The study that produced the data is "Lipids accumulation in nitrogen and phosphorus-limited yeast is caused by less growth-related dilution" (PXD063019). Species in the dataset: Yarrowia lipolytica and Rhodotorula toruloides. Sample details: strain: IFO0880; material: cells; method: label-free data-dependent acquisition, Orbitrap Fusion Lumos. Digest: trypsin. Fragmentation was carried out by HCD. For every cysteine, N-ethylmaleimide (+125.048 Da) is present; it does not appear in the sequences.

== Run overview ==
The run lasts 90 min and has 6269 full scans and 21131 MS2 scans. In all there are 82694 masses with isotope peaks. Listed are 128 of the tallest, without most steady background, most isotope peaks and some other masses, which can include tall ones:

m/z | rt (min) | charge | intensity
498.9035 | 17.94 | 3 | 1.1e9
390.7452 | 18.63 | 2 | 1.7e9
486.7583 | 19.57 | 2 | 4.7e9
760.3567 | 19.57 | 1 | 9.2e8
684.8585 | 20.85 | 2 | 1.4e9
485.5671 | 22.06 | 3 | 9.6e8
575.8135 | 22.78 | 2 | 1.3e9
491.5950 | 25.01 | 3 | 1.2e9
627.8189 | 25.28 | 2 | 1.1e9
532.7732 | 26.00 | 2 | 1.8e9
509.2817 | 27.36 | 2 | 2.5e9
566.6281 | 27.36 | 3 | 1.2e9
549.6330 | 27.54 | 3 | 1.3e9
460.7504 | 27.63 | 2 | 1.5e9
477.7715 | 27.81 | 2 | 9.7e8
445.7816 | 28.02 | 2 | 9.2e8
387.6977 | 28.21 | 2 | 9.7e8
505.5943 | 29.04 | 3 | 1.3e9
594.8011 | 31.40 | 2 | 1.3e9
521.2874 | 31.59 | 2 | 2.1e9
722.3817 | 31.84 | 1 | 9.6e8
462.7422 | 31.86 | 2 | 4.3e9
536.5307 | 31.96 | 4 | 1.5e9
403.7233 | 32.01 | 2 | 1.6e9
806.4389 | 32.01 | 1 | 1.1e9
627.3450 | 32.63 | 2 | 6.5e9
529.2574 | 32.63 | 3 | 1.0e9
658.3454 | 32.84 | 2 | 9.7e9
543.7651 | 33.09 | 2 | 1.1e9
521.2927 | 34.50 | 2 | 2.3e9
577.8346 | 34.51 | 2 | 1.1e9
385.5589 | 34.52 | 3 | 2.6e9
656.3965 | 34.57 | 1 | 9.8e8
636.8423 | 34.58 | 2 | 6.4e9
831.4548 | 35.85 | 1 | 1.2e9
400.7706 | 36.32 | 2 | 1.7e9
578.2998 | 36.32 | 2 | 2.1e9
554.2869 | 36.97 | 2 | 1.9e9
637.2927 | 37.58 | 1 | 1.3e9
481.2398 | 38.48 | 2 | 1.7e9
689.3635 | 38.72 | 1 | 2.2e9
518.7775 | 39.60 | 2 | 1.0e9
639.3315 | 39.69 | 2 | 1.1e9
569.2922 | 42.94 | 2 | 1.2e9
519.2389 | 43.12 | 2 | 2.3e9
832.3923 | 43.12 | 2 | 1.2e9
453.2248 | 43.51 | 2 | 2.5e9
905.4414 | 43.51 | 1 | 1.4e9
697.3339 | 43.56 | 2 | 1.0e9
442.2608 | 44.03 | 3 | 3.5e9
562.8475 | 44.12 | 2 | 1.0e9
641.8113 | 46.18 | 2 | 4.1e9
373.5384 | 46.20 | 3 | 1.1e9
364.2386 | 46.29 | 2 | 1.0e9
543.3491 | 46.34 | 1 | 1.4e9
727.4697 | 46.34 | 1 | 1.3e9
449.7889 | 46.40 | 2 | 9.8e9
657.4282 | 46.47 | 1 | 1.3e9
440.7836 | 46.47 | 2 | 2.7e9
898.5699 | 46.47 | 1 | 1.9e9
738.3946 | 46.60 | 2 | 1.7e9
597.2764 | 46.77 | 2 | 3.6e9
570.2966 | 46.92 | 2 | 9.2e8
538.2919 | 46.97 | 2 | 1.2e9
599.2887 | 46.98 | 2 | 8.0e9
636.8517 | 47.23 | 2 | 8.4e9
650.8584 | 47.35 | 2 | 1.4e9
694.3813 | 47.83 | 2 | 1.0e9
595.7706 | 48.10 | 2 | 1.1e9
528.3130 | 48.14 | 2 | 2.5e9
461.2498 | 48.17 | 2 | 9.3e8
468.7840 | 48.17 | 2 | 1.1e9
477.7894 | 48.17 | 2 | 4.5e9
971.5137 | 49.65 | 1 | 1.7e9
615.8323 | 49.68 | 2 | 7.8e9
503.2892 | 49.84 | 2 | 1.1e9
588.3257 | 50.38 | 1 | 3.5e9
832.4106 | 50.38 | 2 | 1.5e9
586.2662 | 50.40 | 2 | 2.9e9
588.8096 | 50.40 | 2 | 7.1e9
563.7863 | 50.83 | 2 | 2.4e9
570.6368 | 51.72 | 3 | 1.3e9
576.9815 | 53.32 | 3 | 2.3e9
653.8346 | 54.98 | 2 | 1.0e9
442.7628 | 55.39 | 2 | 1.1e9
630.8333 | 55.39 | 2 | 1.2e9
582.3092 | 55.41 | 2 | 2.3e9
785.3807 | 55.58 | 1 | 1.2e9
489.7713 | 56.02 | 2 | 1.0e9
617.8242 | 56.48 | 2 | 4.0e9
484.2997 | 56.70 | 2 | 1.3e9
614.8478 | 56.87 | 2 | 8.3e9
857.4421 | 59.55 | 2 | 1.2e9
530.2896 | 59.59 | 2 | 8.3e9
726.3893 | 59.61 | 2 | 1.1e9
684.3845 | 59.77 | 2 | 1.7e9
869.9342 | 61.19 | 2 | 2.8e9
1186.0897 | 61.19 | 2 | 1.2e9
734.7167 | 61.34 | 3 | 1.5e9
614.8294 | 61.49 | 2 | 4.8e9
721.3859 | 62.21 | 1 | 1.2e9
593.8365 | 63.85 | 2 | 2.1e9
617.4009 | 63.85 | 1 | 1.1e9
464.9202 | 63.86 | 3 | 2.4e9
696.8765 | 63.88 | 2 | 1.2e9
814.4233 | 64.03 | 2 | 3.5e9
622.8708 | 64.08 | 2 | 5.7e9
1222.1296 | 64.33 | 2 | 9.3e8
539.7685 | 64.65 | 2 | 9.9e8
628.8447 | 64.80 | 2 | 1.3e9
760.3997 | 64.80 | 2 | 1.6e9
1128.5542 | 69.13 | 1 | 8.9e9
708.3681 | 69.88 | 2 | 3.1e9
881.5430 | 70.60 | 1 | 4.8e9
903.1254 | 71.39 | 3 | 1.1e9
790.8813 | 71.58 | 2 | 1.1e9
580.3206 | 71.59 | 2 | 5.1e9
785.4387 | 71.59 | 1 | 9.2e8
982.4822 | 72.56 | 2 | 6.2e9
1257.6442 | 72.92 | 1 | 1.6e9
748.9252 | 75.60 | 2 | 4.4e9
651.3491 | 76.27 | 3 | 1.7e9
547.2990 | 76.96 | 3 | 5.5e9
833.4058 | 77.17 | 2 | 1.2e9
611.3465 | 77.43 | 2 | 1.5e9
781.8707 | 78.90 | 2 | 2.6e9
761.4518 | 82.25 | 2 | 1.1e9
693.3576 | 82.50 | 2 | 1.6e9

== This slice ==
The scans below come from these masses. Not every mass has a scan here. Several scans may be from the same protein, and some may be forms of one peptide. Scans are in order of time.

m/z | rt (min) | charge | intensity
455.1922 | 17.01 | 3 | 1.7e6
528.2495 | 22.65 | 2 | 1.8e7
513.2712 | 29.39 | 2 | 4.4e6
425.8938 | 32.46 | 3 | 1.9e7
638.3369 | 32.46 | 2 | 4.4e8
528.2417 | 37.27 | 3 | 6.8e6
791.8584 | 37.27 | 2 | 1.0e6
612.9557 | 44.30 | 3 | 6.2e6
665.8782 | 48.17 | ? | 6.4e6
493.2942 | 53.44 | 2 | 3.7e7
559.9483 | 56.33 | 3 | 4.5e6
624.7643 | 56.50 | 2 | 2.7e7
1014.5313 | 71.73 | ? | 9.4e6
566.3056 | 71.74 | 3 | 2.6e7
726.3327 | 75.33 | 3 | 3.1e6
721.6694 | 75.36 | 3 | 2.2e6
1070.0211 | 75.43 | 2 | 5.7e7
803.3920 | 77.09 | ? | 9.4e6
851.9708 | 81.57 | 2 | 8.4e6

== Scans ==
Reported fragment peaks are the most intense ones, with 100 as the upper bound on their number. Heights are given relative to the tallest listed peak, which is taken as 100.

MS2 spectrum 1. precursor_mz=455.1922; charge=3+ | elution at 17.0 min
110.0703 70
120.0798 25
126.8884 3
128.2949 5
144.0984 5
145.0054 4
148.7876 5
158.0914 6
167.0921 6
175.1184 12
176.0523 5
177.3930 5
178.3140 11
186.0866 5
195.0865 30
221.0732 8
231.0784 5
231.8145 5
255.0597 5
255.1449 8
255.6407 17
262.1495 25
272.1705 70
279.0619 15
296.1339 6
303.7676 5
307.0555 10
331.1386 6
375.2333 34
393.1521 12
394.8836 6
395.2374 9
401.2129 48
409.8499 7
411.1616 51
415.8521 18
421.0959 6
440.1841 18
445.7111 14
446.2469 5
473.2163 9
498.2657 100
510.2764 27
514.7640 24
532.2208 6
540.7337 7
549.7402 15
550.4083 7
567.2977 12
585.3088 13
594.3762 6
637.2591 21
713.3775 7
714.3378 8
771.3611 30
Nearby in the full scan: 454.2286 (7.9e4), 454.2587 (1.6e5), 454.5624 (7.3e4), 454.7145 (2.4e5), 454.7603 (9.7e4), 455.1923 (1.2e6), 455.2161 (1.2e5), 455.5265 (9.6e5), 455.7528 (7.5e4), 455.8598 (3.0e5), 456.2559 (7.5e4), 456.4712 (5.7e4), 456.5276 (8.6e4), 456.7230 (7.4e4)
What it could be: none found

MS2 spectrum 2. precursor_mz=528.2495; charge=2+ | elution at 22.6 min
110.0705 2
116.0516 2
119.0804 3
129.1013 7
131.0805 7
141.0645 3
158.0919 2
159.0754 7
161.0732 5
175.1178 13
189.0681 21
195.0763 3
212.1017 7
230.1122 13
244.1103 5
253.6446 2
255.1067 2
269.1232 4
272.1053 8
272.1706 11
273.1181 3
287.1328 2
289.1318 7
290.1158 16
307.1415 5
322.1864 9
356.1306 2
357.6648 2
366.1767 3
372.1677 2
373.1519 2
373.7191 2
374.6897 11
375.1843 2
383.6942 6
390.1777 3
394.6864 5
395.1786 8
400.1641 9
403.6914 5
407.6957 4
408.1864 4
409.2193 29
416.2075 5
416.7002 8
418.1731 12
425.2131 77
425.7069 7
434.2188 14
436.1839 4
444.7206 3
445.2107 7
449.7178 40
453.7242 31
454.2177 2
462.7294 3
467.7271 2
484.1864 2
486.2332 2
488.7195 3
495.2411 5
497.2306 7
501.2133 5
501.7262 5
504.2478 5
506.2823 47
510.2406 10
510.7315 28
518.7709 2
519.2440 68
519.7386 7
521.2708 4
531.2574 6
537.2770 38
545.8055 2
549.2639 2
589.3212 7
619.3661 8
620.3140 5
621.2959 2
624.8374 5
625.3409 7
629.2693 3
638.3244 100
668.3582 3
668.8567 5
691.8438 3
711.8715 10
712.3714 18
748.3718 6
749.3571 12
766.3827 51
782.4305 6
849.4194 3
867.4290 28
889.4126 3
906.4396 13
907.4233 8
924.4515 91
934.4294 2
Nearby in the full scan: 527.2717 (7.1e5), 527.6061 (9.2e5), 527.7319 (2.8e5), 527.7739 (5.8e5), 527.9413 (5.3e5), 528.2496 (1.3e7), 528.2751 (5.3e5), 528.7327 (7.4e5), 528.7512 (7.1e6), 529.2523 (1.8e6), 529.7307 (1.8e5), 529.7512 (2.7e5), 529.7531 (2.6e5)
What it could be:
1. MGTQTQSFR (firm)
Fragment annotation: int. GT-CO = 131.0805, int. GT-H2O = 141.0645, y1-NH3 = 158.0919, int. GT = 159.0754, a2 = 161.0732, y1 = 175.1178, b2 = 189.0681, int. TQ-H2O = 212.1017, int. TQ = 230.1122, int. GTQ-H2O = 269.1232, b3-H2O = 272.1053, int. GTQ = 287.1328, b3 = 290.1158, y2 = 322.1864, y6-H2O^2+ = 374.6897, y6-NH3^2+ = 375.1843, y6^2+ = 383.6942, a4 = 390.1777, b4-H2O = 400.1641, y3 = 409.2193, b4 = 418.1731, y7-H2O^2+ = 425.2131, y7-NH3^2+ = 425.7069, y7^2+ = 434.2188, y8-H2O^2+ = 453.7242, y8-NH3^2+ = 454.2177, y8^2+ = 462.7294, b5-H2O = 501.2133, parent-H2O^2+ = 519.2440, parent-NH3^2+ = 519.7386, y4 = 537.2770, y5-H2O = 620.3140, y5-NH3 = 621.2959, b6-H2O = 629.2693, y5 = 638.3244, y6-H2O = 748.3718, y6-NH3 = 749.3571, y6 = 766.3827, y7-H2O = 849.4194, y7 = 867.4290, y8-H2O = 906.4396, y8-NH3 = 907.4233, y8 = 924.4515

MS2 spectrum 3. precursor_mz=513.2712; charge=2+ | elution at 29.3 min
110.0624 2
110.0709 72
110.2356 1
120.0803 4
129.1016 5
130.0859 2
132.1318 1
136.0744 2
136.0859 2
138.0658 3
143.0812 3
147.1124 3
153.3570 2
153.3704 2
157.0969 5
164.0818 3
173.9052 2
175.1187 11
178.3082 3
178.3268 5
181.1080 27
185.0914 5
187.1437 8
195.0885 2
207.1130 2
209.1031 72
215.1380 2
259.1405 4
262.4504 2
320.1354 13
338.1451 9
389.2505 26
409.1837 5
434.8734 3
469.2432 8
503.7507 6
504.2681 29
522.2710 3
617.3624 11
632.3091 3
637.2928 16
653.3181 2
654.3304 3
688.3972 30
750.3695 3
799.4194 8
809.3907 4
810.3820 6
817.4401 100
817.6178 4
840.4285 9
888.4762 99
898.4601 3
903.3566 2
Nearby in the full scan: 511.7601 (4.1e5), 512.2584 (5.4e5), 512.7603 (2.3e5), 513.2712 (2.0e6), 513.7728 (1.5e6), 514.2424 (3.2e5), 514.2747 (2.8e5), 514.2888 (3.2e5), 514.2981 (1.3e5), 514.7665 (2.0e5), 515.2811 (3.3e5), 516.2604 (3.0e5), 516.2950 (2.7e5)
What it could be:
1. HAEALDITR (firm)
Fragment annotation: imm(H) = 110.0709, y1 = 175.1187, a2 = 181.1080, int. IT-CO = 187.1437, b2 = 209.1031, int. IT = 215.1380, y2-NH3 = 259.1405, b3-H2O = 320.1354, b3 = 338.1451, y3 = 389.2505, b4 = 409.1837, b5 = 522.2710, y5 = 617.3624, b6 = 637.2928, y6 = 688.3972, b7 = 750.3695, y7 = 817.4401, y8 = 888.4762

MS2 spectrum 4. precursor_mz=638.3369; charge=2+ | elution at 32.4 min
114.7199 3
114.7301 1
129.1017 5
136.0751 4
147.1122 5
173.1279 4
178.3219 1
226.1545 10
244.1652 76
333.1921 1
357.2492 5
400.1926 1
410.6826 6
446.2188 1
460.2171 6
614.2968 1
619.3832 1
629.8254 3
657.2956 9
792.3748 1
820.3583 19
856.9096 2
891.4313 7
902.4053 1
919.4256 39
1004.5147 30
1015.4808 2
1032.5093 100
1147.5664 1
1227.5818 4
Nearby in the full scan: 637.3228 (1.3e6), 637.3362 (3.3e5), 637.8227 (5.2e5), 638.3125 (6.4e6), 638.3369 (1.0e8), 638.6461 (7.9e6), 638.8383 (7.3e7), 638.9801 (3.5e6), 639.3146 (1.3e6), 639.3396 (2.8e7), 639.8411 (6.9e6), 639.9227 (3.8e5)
What it could be:
1. RNEGAEYVIPK (firm)
Fragment annotation: y1-H2O = 129.1017, imm(Y) = 136.0751, y1 = 147.1122, y2-H2O = 226.1545, y2 = 244.1652, y3 = 357.2492, b3 = 400.1926, b7^2+ = 410.6826, b8^2+ = 460.2171, y5 = 619.3832, parent-NH3^2+ = 629.8254, b6 = 657.2956, b7 = 820.3583, a8 = 891.4313, b8-NH3 = 902.4053, b8 = 919.4256, a9 = 1004.5147, b9-NH3 = 1015.4808, b9 = 1032.5093

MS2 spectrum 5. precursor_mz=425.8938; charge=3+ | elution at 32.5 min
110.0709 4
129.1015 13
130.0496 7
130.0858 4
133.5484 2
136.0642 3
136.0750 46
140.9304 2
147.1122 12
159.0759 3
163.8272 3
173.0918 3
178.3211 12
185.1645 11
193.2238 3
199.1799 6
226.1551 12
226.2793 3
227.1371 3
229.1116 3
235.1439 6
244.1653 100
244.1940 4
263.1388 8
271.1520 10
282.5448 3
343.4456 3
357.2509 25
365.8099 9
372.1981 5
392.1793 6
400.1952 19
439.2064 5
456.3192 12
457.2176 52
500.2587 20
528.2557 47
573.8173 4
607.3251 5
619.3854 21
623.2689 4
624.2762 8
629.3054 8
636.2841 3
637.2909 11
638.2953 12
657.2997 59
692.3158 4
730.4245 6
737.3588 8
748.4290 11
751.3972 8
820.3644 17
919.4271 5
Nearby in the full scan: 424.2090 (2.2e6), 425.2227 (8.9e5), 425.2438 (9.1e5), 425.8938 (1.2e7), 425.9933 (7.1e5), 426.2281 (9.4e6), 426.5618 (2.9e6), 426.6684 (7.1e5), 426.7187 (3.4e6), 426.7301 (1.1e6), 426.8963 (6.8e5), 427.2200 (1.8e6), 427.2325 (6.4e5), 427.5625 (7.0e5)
Same neutral mass as scan 4, in a different charge state and at about the same time. The peaks in common include scan 4's b3, b6, b7, b8, y1, y2, y3 and y5.
What it could be:
1. RNEGAEYVIPK (firm)
Fragment annotation: y1-H2O = 129.1015, y1-NH3 = 130.0858, imm(Y) = 136.0750, y1 = 147.1122, y2-H2O = 226.1551, y2-NH3 = 227.1371, b4^2+ = 229.1116, int. YV-CO = 235.1439, y2 = 244.1653, int. YV = 263.1388, b2 = 271.1520, y3 = 357.2509, a3 = 372.1981, b3 = 400.1952, b4-H2O = 439.2064, y4 = 456.3192, b4 = 457.2176, a5 = 500.2587, b5 = 528.2557, y5 = 619.3854, a6 = 629.3054, b6 = 657.2997, y6-H2O = 730.4245, y6 = 748.4290, b7 = 820.3644, b8 = 919.4271

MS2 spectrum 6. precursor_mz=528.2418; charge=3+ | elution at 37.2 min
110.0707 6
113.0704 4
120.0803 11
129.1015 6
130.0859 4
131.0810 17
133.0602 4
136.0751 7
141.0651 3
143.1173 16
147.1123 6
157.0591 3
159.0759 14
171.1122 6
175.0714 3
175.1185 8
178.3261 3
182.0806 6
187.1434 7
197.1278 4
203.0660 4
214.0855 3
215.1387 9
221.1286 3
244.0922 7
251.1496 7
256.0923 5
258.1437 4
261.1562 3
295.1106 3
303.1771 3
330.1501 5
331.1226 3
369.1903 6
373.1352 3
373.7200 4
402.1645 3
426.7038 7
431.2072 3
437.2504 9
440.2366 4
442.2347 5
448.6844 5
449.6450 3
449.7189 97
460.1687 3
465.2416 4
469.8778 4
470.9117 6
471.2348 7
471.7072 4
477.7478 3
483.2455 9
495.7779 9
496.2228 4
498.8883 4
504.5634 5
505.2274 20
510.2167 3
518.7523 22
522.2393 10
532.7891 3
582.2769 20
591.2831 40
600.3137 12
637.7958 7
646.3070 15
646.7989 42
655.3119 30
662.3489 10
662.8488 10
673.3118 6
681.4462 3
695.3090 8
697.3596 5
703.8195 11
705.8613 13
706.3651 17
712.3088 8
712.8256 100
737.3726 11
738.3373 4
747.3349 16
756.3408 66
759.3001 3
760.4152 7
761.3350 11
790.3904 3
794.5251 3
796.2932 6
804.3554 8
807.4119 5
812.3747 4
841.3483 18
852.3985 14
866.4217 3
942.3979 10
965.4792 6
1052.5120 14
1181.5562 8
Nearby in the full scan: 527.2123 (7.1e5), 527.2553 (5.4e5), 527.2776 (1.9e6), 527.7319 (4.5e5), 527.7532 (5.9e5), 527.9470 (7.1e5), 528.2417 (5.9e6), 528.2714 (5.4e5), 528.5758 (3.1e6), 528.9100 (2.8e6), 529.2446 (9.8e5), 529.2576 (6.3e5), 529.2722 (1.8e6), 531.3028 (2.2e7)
What it could be:
1. ASDQESLDHYYVR (firm)
Fragment annotation: imm(H) = 110.0707, a2 = 131.0810, imm(Y) = 136.0751, b2-H2O = 141.0651, b2 = 159.0759, int. SD-CO = 175.0714, y1 = 175.1185, int. SD = 203.0660, int. DQ = 244.0922, b3-H2O = 256.0923, int. SDQ = 331.1226, y5^2+ = 369.1903, int. DQE = 373.1352, b4 = 402.1645, y6^2+ = 426.7038, y3 = 437.2504, int. SDQE = 460.1687, y7^2+ = 483.2455, y12^3+ = 504.5634, parent-H2O^3+ = 522.2393, y9-H2O^2+ = 582.2769, y9^2+ = 591.2831, y4 = 600.3137, y10-H2O^2+ = 646.3070, y10-NH3^2+ = 646.7989, y10^2+ = 655.3119, y11-H2O^2+ = 703.8195, y11^2+ = 712.8256, y5 = 737.3726, y12-H2O^2+ = 747.3349, y12^2+ = 756.3408, y6 = 852.3985, y7 = 965.4792, y8 = 1052.5120, y9 = 1181.5562

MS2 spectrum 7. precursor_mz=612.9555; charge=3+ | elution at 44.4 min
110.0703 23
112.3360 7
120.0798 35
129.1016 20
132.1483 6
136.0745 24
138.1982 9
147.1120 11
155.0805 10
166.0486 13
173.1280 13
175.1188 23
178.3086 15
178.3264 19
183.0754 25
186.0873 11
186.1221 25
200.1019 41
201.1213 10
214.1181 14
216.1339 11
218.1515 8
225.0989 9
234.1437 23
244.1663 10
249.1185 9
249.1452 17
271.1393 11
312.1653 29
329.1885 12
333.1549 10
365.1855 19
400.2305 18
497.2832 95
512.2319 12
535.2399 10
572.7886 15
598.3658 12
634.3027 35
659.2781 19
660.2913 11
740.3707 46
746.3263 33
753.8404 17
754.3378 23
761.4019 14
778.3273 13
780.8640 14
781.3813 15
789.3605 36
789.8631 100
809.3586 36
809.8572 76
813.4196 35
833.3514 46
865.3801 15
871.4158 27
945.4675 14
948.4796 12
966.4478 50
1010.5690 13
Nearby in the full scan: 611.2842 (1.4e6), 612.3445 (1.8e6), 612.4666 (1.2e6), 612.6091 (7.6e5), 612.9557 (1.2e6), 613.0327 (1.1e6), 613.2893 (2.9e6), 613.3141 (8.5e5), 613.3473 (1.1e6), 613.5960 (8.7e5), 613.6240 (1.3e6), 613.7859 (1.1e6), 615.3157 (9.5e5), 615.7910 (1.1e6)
What it could be: no confident match

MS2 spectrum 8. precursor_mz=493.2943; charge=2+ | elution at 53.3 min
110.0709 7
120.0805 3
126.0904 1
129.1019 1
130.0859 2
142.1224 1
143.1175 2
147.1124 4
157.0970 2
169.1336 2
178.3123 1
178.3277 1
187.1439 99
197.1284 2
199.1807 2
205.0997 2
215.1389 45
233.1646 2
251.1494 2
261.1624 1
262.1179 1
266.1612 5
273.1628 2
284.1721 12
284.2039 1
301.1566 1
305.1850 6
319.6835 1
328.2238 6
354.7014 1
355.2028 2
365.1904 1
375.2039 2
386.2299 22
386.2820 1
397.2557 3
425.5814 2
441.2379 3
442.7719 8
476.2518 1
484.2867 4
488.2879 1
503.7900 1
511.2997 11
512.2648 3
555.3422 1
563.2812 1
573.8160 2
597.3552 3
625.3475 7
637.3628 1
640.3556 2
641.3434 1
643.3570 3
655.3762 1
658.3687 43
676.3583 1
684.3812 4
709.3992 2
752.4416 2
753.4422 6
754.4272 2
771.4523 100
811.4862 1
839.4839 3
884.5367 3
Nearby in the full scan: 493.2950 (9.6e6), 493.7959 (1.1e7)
What it could be:
1. TLLFNLHK (firm)
Fragment annotation: imm(H) = 110.0709, imm(F) = 120.0805, y1-H2O = 129.1019, y1-NH3 = 130.0859, y1 = 147.1124, a2 = 187.1439, b2-H2O = 197.1284, b2 = 215.1389, int. LF-CO = 233.1646, int. LH = 251.1494, int. LF = 261.1624, int. FN = 262.1179, y2-H2O = 266.1612, y2 = 284.1721, b3 = 328.2238, int. LFN = 375.2039, y6^2+ = 386.2299, y3 = 397.2557, y7^2+ = 442.7719, parent-H2O^2+ = 484.2867, int. LLFN = 488.2879, y4 = 511.2997, int. FNLH = 512.2648, y5-NH3 = 641.3434, y5 = 658.3687, y6-NH3 = 754.4272, y6 = 771.4523, a7 = 811.4862, b7 = 839.4839, y7 = 884.5367

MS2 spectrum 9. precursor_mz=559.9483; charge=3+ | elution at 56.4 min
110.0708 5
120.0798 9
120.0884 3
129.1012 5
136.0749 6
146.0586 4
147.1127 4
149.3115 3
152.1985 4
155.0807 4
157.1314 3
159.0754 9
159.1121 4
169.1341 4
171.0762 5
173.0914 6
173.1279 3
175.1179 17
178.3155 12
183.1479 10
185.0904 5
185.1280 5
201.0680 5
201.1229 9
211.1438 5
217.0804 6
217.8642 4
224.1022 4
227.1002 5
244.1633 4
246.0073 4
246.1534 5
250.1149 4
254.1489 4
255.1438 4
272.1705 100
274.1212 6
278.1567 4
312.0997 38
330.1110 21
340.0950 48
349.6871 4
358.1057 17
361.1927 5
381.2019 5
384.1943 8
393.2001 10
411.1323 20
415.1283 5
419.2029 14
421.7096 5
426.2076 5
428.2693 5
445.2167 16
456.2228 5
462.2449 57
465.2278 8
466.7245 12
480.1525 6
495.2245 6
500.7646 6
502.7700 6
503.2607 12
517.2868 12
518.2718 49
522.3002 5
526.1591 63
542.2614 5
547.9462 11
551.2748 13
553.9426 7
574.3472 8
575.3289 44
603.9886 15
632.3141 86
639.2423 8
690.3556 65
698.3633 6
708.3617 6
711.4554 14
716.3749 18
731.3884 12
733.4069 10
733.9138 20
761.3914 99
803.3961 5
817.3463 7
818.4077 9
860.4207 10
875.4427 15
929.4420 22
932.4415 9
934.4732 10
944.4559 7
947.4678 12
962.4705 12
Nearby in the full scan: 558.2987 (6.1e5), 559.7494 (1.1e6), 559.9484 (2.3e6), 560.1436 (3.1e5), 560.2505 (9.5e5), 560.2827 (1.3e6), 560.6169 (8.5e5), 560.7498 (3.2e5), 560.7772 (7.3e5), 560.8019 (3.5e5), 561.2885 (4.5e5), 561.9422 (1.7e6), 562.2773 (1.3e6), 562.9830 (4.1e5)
What it could be:
1. RFDVPTSGSVDGVWR (firm)
Fragment annotation: imm(F) = 120.0798, y1 = 175.1179, b6-H2O^2+ = 349.6871, y2 = 361.1927, b7-H2O^2+ = 393.2001, b3 = 419.2029, b8-H2O^2+ = 421.7096, b9-H2O^2+ = 465.2278, y4 = 517.2868, b4 = 518.2718, parent-H2O^3+ = 553.9426, y5 = 632.3141, b6-H2O = 698.3633, b6 = 716.3749, y6 = 731.3884, b7 = 803.3961, y7 = 818.4077, b8 = 860.4207, y8 = 875.4427, b9-H2O = 929.4420, y9-H2O = 944.4559, b9 = 947.4678, y9 = 962.4705

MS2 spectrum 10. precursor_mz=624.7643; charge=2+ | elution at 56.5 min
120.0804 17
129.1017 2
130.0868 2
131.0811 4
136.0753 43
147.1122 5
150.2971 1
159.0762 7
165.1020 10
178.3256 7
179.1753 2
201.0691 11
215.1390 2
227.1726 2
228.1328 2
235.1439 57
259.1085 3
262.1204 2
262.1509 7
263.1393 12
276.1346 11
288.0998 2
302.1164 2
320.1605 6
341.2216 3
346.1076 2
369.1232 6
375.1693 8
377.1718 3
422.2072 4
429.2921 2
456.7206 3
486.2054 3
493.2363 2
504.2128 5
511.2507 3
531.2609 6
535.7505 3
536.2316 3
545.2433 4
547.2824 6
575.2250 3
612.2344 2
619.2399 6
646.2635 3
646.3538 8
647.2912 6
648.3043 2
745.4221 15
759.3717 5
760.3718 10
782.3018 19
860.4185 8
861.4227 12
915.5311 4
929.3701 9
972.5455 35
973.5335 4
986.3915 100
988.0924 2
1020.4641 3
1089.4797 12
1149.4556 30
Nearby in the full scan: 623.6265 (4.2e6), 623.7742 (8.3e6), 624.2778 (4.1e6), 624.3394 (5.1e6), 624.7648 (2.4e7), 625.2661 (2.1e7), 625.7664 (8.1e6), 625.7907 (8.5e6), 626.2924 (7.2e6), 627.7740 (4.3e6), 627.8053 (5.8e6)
What it could be:
1. VYGFYDECK (firm)
Fragment annotation: imm(F) = 120.0804, y1-H2O = 129.1017, y1-NH3 = 130.0868, imm(Y) = 136.0753, y1 = 147.1122, a2 = 235.1439, b2 = 263.1393, b3 = 320.1605, y2 = 375.1693, y3-H2O = 486.2054, y3 = 504.2128, y8^2+ = 575.2250, y4 = 619.2399, y5 = 782.3018, y6 = 929.3701, y7 = 986.3915, y8 = 1149.4556

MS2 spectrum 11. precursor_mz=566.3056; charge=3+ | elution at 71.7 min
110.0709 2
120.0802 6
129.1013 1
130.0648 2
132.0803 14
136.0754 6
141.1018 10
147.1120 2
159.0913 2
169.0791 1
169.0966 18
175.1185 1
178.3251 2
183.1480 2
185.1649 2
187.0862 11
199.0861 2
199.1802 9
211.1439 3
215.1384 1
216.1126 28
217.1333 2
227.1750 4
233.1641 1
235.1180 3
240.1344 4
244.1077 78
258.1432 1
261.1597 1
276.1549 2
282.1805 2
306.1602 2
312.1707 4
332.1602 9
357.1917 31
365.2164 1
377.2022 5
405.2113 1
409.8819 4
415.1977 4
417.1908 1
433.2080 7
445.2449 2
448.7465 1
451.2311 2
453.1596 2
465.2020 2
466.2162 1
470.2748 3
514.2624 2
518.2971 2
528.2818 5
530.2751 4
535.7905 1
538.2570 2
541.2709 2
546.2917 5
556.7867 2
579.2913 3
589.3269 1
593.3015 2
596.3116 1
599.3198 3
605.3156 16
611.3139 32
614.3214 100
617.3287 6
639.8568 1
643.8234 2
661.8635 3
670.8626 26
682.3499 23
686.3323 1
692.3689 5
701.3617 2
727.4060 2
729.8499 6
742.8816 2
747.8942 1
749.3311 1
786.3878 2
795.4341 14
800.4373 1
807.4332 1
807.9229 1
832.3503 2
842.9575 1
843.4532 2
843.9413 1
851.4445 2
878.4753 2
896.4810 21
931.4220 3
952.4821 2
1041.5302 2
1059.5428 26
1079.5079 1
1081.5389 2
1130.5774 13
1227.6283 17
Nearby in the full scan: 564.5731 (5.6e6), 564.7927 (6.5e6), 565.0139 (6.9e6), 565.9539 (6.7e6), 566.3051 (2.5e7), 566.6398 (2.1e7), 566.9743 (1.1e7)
What it could be:
1. GWIIPAYTLAPHTEK (firm)
Fragment annotation: imm(H) = 110.0709, y1-H2O = 129.1013, imm(Y) = 136.0754, int. PA-CO = 141.1018, y1 = 147.1120, imm(W) = 159.0913, int. PA = 169.0966, int. IP-CO = 183.1480, int. II-CO = 199.1802, int. IP = 211.1439, int. TL = 215.1384, a2 = 216.1126, int. II = 227.1750, int. PH = 235.1180, b2 = 244.1077, y2-H2O = 258.1432, y2 = 276.1549, int. IPA = 282.1805, y5^2+ = 306.1602, int. PAY = 332.1602, b3 = 357.1917, y3 = 377.2022, int. PAYT = 433.2080, int. IPAY = 445.2449, y8^2+ = 448.7465, b4 = 470.2748, y4 = 514.2624, y9^2+ = 530.2751, int. PAYTL = 546.2917, y10-H2O^2+ = 556.7867, y5-H2O = 593.3015, y11-H2O^2+ = 605.3156, y5 = 611.3139, y11^2+ = 614.3214, int. PAYTLA = 617.3287, y12-H2O^2+ = 661.8635, y12^2+ = 670.8626, y6 = 682.3499, y13^2+ = 727.4060, y7 = 795.4341, y8-H2O = 878.4753, y8 = 896.4810, y9-H2O = 1041.5302, y9 = 1059.5428, y10 = 1130.5774, y11 = 1227.6283

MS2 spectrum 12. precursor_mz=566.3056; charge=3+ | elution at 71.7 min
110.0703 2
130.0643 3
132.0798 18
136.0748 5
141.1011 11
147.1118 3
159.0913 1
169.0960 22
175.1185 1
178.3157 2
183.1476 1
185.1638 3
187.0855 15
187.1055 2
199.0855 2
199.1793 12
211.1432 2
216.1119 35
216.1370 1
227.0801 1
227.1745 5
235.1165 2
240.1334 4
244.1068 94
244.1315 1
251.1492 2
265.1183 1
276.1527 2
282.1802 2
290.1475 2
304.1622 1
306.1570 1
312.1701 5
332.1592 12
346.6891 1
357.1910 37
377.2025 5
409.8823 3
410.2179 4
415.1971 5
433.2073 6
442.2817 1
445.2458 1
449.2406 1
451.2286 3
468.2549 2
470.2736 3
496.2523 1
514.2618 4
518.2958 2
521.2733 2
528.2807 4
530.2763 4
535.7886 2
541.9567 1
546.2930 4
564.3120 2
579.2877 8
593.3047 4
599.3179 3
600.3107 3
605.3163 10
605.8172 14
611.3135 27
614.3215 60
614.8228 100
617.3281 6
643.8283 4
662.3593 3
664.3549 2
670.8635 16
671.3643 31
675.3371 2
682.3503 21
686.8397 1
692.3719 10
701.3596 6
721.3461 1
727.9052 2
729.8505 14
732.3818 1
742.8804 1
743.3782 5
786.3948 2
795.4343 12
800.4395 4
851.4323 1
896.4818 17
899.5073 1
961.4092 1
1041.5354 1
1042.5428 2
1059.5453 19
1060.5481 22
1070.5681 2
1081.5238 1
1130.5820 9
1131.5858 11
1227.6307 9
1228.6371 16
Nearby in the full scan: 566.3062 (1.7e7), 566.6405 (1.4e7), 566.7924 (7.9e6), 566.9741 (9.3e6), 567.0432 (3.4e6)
The same precursor as scan 11 and at about the same time. The peaks in common include scan 11's y7, y8, y9, y9^2+, y10, y11, y11^2+ and y12^2+.
What it could be:
1. GWIIPAYTLAPHTEK (firm)
Fragment annotation: imm(H) = 110.0703, imm(Y) = 136.0748, int. PA-CO = 141.1011, y1 = 147.1118, imm(W) = 159.0913, int. PA = 169.0960, int. IP-CO = 183.1476, int. II-CO = 199.1793, int. IP = 211.1432, a2 = 216.1119, int. II = 227.1745, int. PH = 235.1165, b2 = 244.1068, int. YT = 265.1183, y2 = 276.1527, int. IPA = 282.1802, y5^2+ = 306.1570, int. PAY = 332.1592, b3 = 357.1910, y3 = 377.2025, int. PAYT = 433.2073, a4 = 442.2817, int. IPAY = 445.2458, int. AYTL = 449.2406, b4 = 470.2736, y4-H2O = 496.2523, y4 = 514.2618, y9-H2O^2+ = 521.2733, y9^2+ = 530.2763, int. PAYTL = 546.2930, y5-H2O = 593.3047, y11-H2O^2+ = 605.3163, y11-H2O^2+ M+1 = 605.8172, y5 = 611.3135, y11^2+ = 614.3215, int. PAYTLA = 617.3281, y12^2+ = 670.8635, y6 = 682.3503, y7 = 795.4343, y8 = 896.4818, y9-H2O = 1041.5354, y9-H2O M+1 = 1042.5428, y9 = 1059.5453, y9 M+1 = 1060.5481, y10 = 1130.5820, y10 M+1 = 1131.5858, y11 = 1227.6307

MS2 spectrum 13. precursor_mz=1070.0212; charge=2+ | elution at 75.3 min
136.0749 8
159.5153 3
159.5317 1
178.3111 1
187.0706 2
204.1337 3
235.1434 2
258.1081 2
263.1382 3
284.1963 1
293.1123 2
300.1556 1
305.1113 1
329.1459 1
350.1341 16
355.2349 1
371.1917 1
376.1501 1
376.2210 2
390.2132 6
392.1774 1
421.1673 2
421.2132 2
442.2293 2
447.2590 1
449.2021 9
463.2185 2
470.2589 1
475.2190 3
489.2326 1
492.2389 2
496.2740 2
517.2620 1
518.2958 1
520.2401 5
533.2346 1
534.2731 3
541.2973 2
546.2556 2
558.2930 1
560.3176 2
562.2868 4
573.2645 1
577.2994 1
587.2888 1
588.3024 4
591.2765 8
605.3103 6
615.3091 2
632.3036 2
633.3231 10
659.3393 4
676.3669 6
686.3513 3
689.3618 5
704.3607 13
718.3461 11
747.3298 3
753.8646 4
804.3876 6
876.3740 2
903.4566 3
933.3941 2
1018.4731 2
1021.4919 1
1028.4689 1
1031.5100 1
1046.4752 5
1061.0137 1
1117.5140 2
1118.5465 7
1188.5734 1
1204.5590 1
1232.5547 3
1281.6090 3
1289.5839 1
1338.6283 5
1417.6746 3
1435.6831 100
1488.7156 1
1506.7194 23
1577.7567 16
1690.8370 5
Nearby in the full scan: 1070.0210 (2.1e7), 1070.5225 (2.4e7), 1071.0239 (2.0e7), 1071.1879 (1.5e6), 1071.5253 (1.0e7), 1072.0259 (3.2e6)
What it could be:
1. GEYVLAAPGYSQVDEGIWGK (firm)
Fragment annotation: imm(Y) = 136.0749, b2 = 187.0706, y2 = 204.1337, int. YV-CO = 235.1434, int. YV = 263.1382, int. VLA = 284.1963, int. EY = 293.1123, int. EGI = 300.1556, b3 = 350.1341, int. VLAA = 355.2349, int. YVL = 376.2210, y3 = 390.2132, int. YVLA = 447.2590, b4 = 449.2021, int. PGYSQ = 533.2346, y5 = 560.3176, b5 = 562.2868, b6-H2O = 615.3091, y11-H2O^2+ = 632.3036, b6 = 633.3231, a7 = 676.3669, b7-H2O = 686.3513, y6 = 689.3618, b7 = 704.3607, y13^2+ = 718.3461, y14^2+ = 753.8646, y7 = 804.3876, y8 = 903.4566, b10 = 1021.4919, y9 = 1031.5100, parent-H2O^2+ = 1061.0137, y10 = 1118.5465, y11 = 1281.6090, y12 = 1338.6283, y13-H2O = 1417.6746, y13 = 1435.6831, y14-H2O = 1488.7156, y14 = 1506.7194, y15 = 1577.7567, y16 = 1690.8370

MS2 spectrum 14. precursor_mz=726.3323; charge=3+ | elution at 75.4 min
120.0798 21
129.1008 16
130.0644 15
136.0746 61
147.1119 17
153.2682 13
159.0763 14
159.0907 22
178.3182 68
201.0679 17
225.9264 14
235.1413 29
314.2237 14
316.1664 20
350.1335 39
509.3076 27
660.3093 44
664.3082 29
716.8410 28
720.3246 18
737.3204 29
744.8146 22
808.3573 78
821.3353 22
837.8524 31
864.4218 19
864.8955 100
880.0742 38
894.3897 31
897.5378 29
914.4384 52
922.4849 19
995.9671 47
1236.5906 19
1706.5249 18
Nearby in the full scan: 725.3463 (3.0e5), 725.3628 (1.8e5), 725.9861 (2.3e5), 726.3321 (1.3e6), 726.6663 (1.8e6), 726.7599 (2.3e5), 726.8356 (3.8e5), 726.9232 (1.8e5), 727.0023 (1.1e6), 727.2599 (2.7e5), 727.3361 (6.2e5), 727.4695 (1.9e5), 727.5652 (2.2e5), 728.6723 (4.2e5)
What it could be:
1. GEYVLAAPGYSQVDEGIWGK + a calcium ion in place of two protons (+37.947 Da) (site open) (tentative)
Fragment annotation: y1-H2O = 129.1008, imm(Y) = 136.0746, y1 = 147.1119, a2 = 159.0763, imm(W) = 159.0907, b3 = 350.1335, y18^3+ = 664.3082, parent-H2O^3+ = 720.3246, y13^2+ = 737.3204, y15^2+ = 808.3573, y16^2+ = 864.8955, y17^2+ = 914.4384, y18^2+ = 995.9671, b12 = 1236.5906

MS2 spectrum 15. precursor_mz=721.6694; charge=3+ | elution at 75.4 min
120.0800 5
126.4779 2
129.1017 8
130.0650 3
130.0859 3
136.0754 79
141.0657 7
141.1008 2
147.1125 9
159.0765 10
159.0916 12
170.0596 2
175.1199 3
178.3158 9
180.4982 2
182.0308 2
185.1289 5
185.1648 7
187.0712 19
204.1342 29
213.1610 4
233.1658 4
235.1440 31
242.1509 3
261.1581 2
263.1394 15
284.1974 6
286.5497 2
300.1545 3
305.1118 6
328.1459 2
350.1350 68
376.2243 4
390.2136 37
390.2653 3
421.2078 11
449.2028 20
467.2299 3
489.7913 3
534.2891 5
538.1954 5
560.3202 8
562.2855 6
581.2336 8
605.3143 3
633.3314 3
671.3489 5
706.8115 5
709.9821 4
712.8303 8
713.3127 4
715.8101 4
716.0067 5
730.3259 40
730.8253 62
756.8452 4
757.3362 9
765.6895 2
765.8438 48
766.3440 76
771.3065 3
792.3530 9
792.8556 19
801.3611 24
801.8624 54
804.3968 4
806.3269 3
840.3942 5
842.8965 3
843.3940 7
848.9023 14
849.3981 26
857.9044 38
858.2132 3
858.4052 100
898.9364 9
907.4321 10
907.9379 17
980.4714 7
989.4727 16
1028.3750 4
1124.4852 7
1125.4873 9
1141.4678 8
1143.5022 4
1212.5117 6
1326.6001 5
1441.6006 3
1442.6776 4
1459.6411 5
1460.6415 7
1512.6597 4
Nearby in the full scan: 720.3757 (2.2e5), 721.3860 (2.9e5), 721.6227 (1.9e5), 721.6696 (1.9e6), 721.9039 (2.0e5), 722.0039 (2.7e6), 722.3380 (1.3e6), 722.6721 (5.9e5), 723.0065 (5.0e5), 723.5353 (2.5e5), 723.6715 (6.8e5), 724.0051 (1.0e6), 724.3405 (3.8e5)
Against scan 13, this peptide measures about 23.96 Da heavier. Shared peaks include that scan's b2, b3, b4, b5, y2, y3 and y5. Moved by the same mass, divided by the ion's charge: that scan's y6 to 713.3127, y13 to 1459.6411, y13^2+ to 730.3259, y14^2+ to 765.8438.
What it could be:
1. GEYVLAAPGYSQVDEGIWGK and an aluminium ion in place of three protons (+23.958 Da), position not fixed by the fragments (good)
Fragment annotation: y1-H2O = 129.1017, y1-NH3 = 130.0859, imm(Y) = 136.0754, y1 = 147.1125, a2 = 159.0765, imm(W) = 159.0916, int. LA = 185.1289, int. VL-CO = 185.1648, b2 = 187.0712, y2 = 204.1342, int. VL = 213.1610, int. YV-CO = 235.1440, int. YV = 263.1394, int. VLA = 284.1974, b3 = 350.1350, int. YVL = 376.2243, y3 = 390.2136, a4 = 421.2078, b4 = 449.2028, a5 = 534.2891, y5 = 560.3202, b5 = 562.2855, y6 = 713.3127, y13^2+ = 730.3259, y13^2+ M+1 = 730.8253, y14-H2O^2+ = 756.8452, y14-NH3^2+ = 757.3362, y14^2+ = 765.8438, y14^2+ M+1 = 766.3440, y15-H2O^2+ = 792.3530, y15-NH3^2+ = 792.8556, y15^2+ = 801.3611, y16-H2O^2+ = 848.9023, y16-NH3^2+ = 849.3981, y16^2+ = 857.9044, y17^2+ = 907.4321, y17^2+ M+1 = 907.9379, y10-H2O = 1124.4852, y10-NH3 = 1125.4873, y13 = 1459.6411, y13 M+1 = 1460.6415, y14-H2O = 1512.6597

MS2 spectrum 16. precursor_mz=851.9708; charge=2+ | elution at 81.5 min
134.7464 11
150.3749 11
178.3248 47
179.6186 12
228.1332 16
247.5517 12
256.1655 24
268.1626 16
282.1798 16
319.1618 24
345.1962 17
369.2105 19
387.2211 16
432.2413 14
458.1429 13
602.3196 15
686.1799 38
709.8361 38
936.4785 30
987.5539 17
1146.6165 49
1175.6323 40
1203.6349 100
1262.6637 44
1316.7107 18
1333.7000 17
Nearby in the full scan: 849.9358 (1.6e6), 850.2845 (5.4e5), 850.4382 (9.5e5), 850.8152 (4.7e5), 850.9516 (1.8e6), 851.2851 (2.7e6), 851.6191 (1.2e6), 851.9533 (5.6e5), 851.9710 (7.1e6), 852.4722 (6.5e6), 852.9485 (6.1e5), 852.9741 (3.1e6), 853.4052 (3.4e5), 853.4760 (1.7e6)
What it could be:
1. ITATLGPLGSNFVLN(deam)GK (good)
Fragment annotation: b3-H2O = 268.1626, y3 = 319.1618, b4-H2O = 369.2105, b4 = 387.2211, y4 = 432.2413, y12^2+ = 602.3196, y9 = 936.4785, y11 = 1146.6165, y12 = 1203.6349, y13 = 1316.7107

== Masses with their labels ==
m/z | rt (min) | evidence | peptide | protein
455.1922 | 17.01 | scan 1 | unknown | -
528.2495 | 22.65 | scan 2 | MGTQTQSFR | U3 small nucleolar RNA-associated protein 4 (A0A0K3C5A3)
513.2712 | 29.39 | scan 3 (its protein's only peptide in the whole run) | HAEALDITR | Proteophosphoglycan ppg4 (A0A2T0A5X7) (rests on one peptide)
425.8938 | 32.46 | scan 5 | RNEGAEYVIPK | Cytochrome P450 (A0A0K3CAX2)
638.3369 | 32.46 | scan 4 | RNEGAEYVIPK | Cytochrome P450 (A0A0K3CAX2)
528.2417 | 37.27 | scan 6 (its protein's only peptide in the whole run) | ASDQESLDHYYVR | Restriction of telomere capping protein 4 (A0A2T0AI73) (rests on one peptide)
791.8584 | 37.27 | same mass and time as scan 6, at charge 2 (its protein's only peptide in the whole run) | ASDQESLDHYYVR | Restriction of telomere capping protein 4 (A0A2T0AI73) (rests on one peptide)
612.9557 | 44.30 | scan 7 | unknown | -
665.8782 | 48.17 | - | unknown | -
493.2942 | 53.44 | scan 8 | TLLFNLHK | glycerol kinase (A0A0K3CQU6)
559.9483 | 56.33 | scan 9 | RFDVPTSGSVDGVWR | U3 small nucleolar RNA-associated protein 4 (A0A0K3C5A3)
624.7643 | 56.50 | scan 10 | VYGFYDECK | Serine/threonine-protein phosphatase (A0A0K3CQ59)
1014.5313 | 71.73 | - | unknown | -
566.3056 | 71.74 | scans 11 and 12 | GWIIPAYTLAPHTEK | Glutamate decarboxylase (A0A2S9ZZK6)
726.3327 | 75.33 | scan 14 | GEYVLAAPGYSQVDEGIWGK and a calcium ion in place of two protons (+37.947 Da), position not fixed by the fragments (only a guess) | Cytochrome P450 (A0A0K3CAX2), if the peptide is right
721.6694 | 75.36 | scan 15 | GEYVLAAPGYSQVDEGIWGK with an aluminium ion in place of three protons (+23.958 Da) (unlocalised) | Cytochrome P450 (A0A0K3CAX2)
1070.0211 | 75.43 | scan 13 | GEYVLAAPGYSQVDEGIWGK | Cytochrome P450 (A0A0K3CAX2)
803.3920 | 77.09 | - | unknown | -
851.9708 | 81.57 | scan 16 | ITATLGPLGSNFVLN(deam)GK | Cytochrome P450 (A0A0K3CAX2)

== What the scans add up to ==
- Scans 2 and 9: 2 peptides of U3 small nucleolar RNA-associated protein 4 (FGENESH: predicted gene_1.695, A0A0K3C5A3). These scans cover residues 302-316 and 360-368 of its 1025 residues.
- Scans 4, 5, 13, 15 and 16: 3 peptides of Cytochrome P450 (FGENESH: predicted gene_3.89, A0A0K3CAX2). These scans cover residues 83-99 and 398-428 of its 535 residues. Scan 14 may belong here too.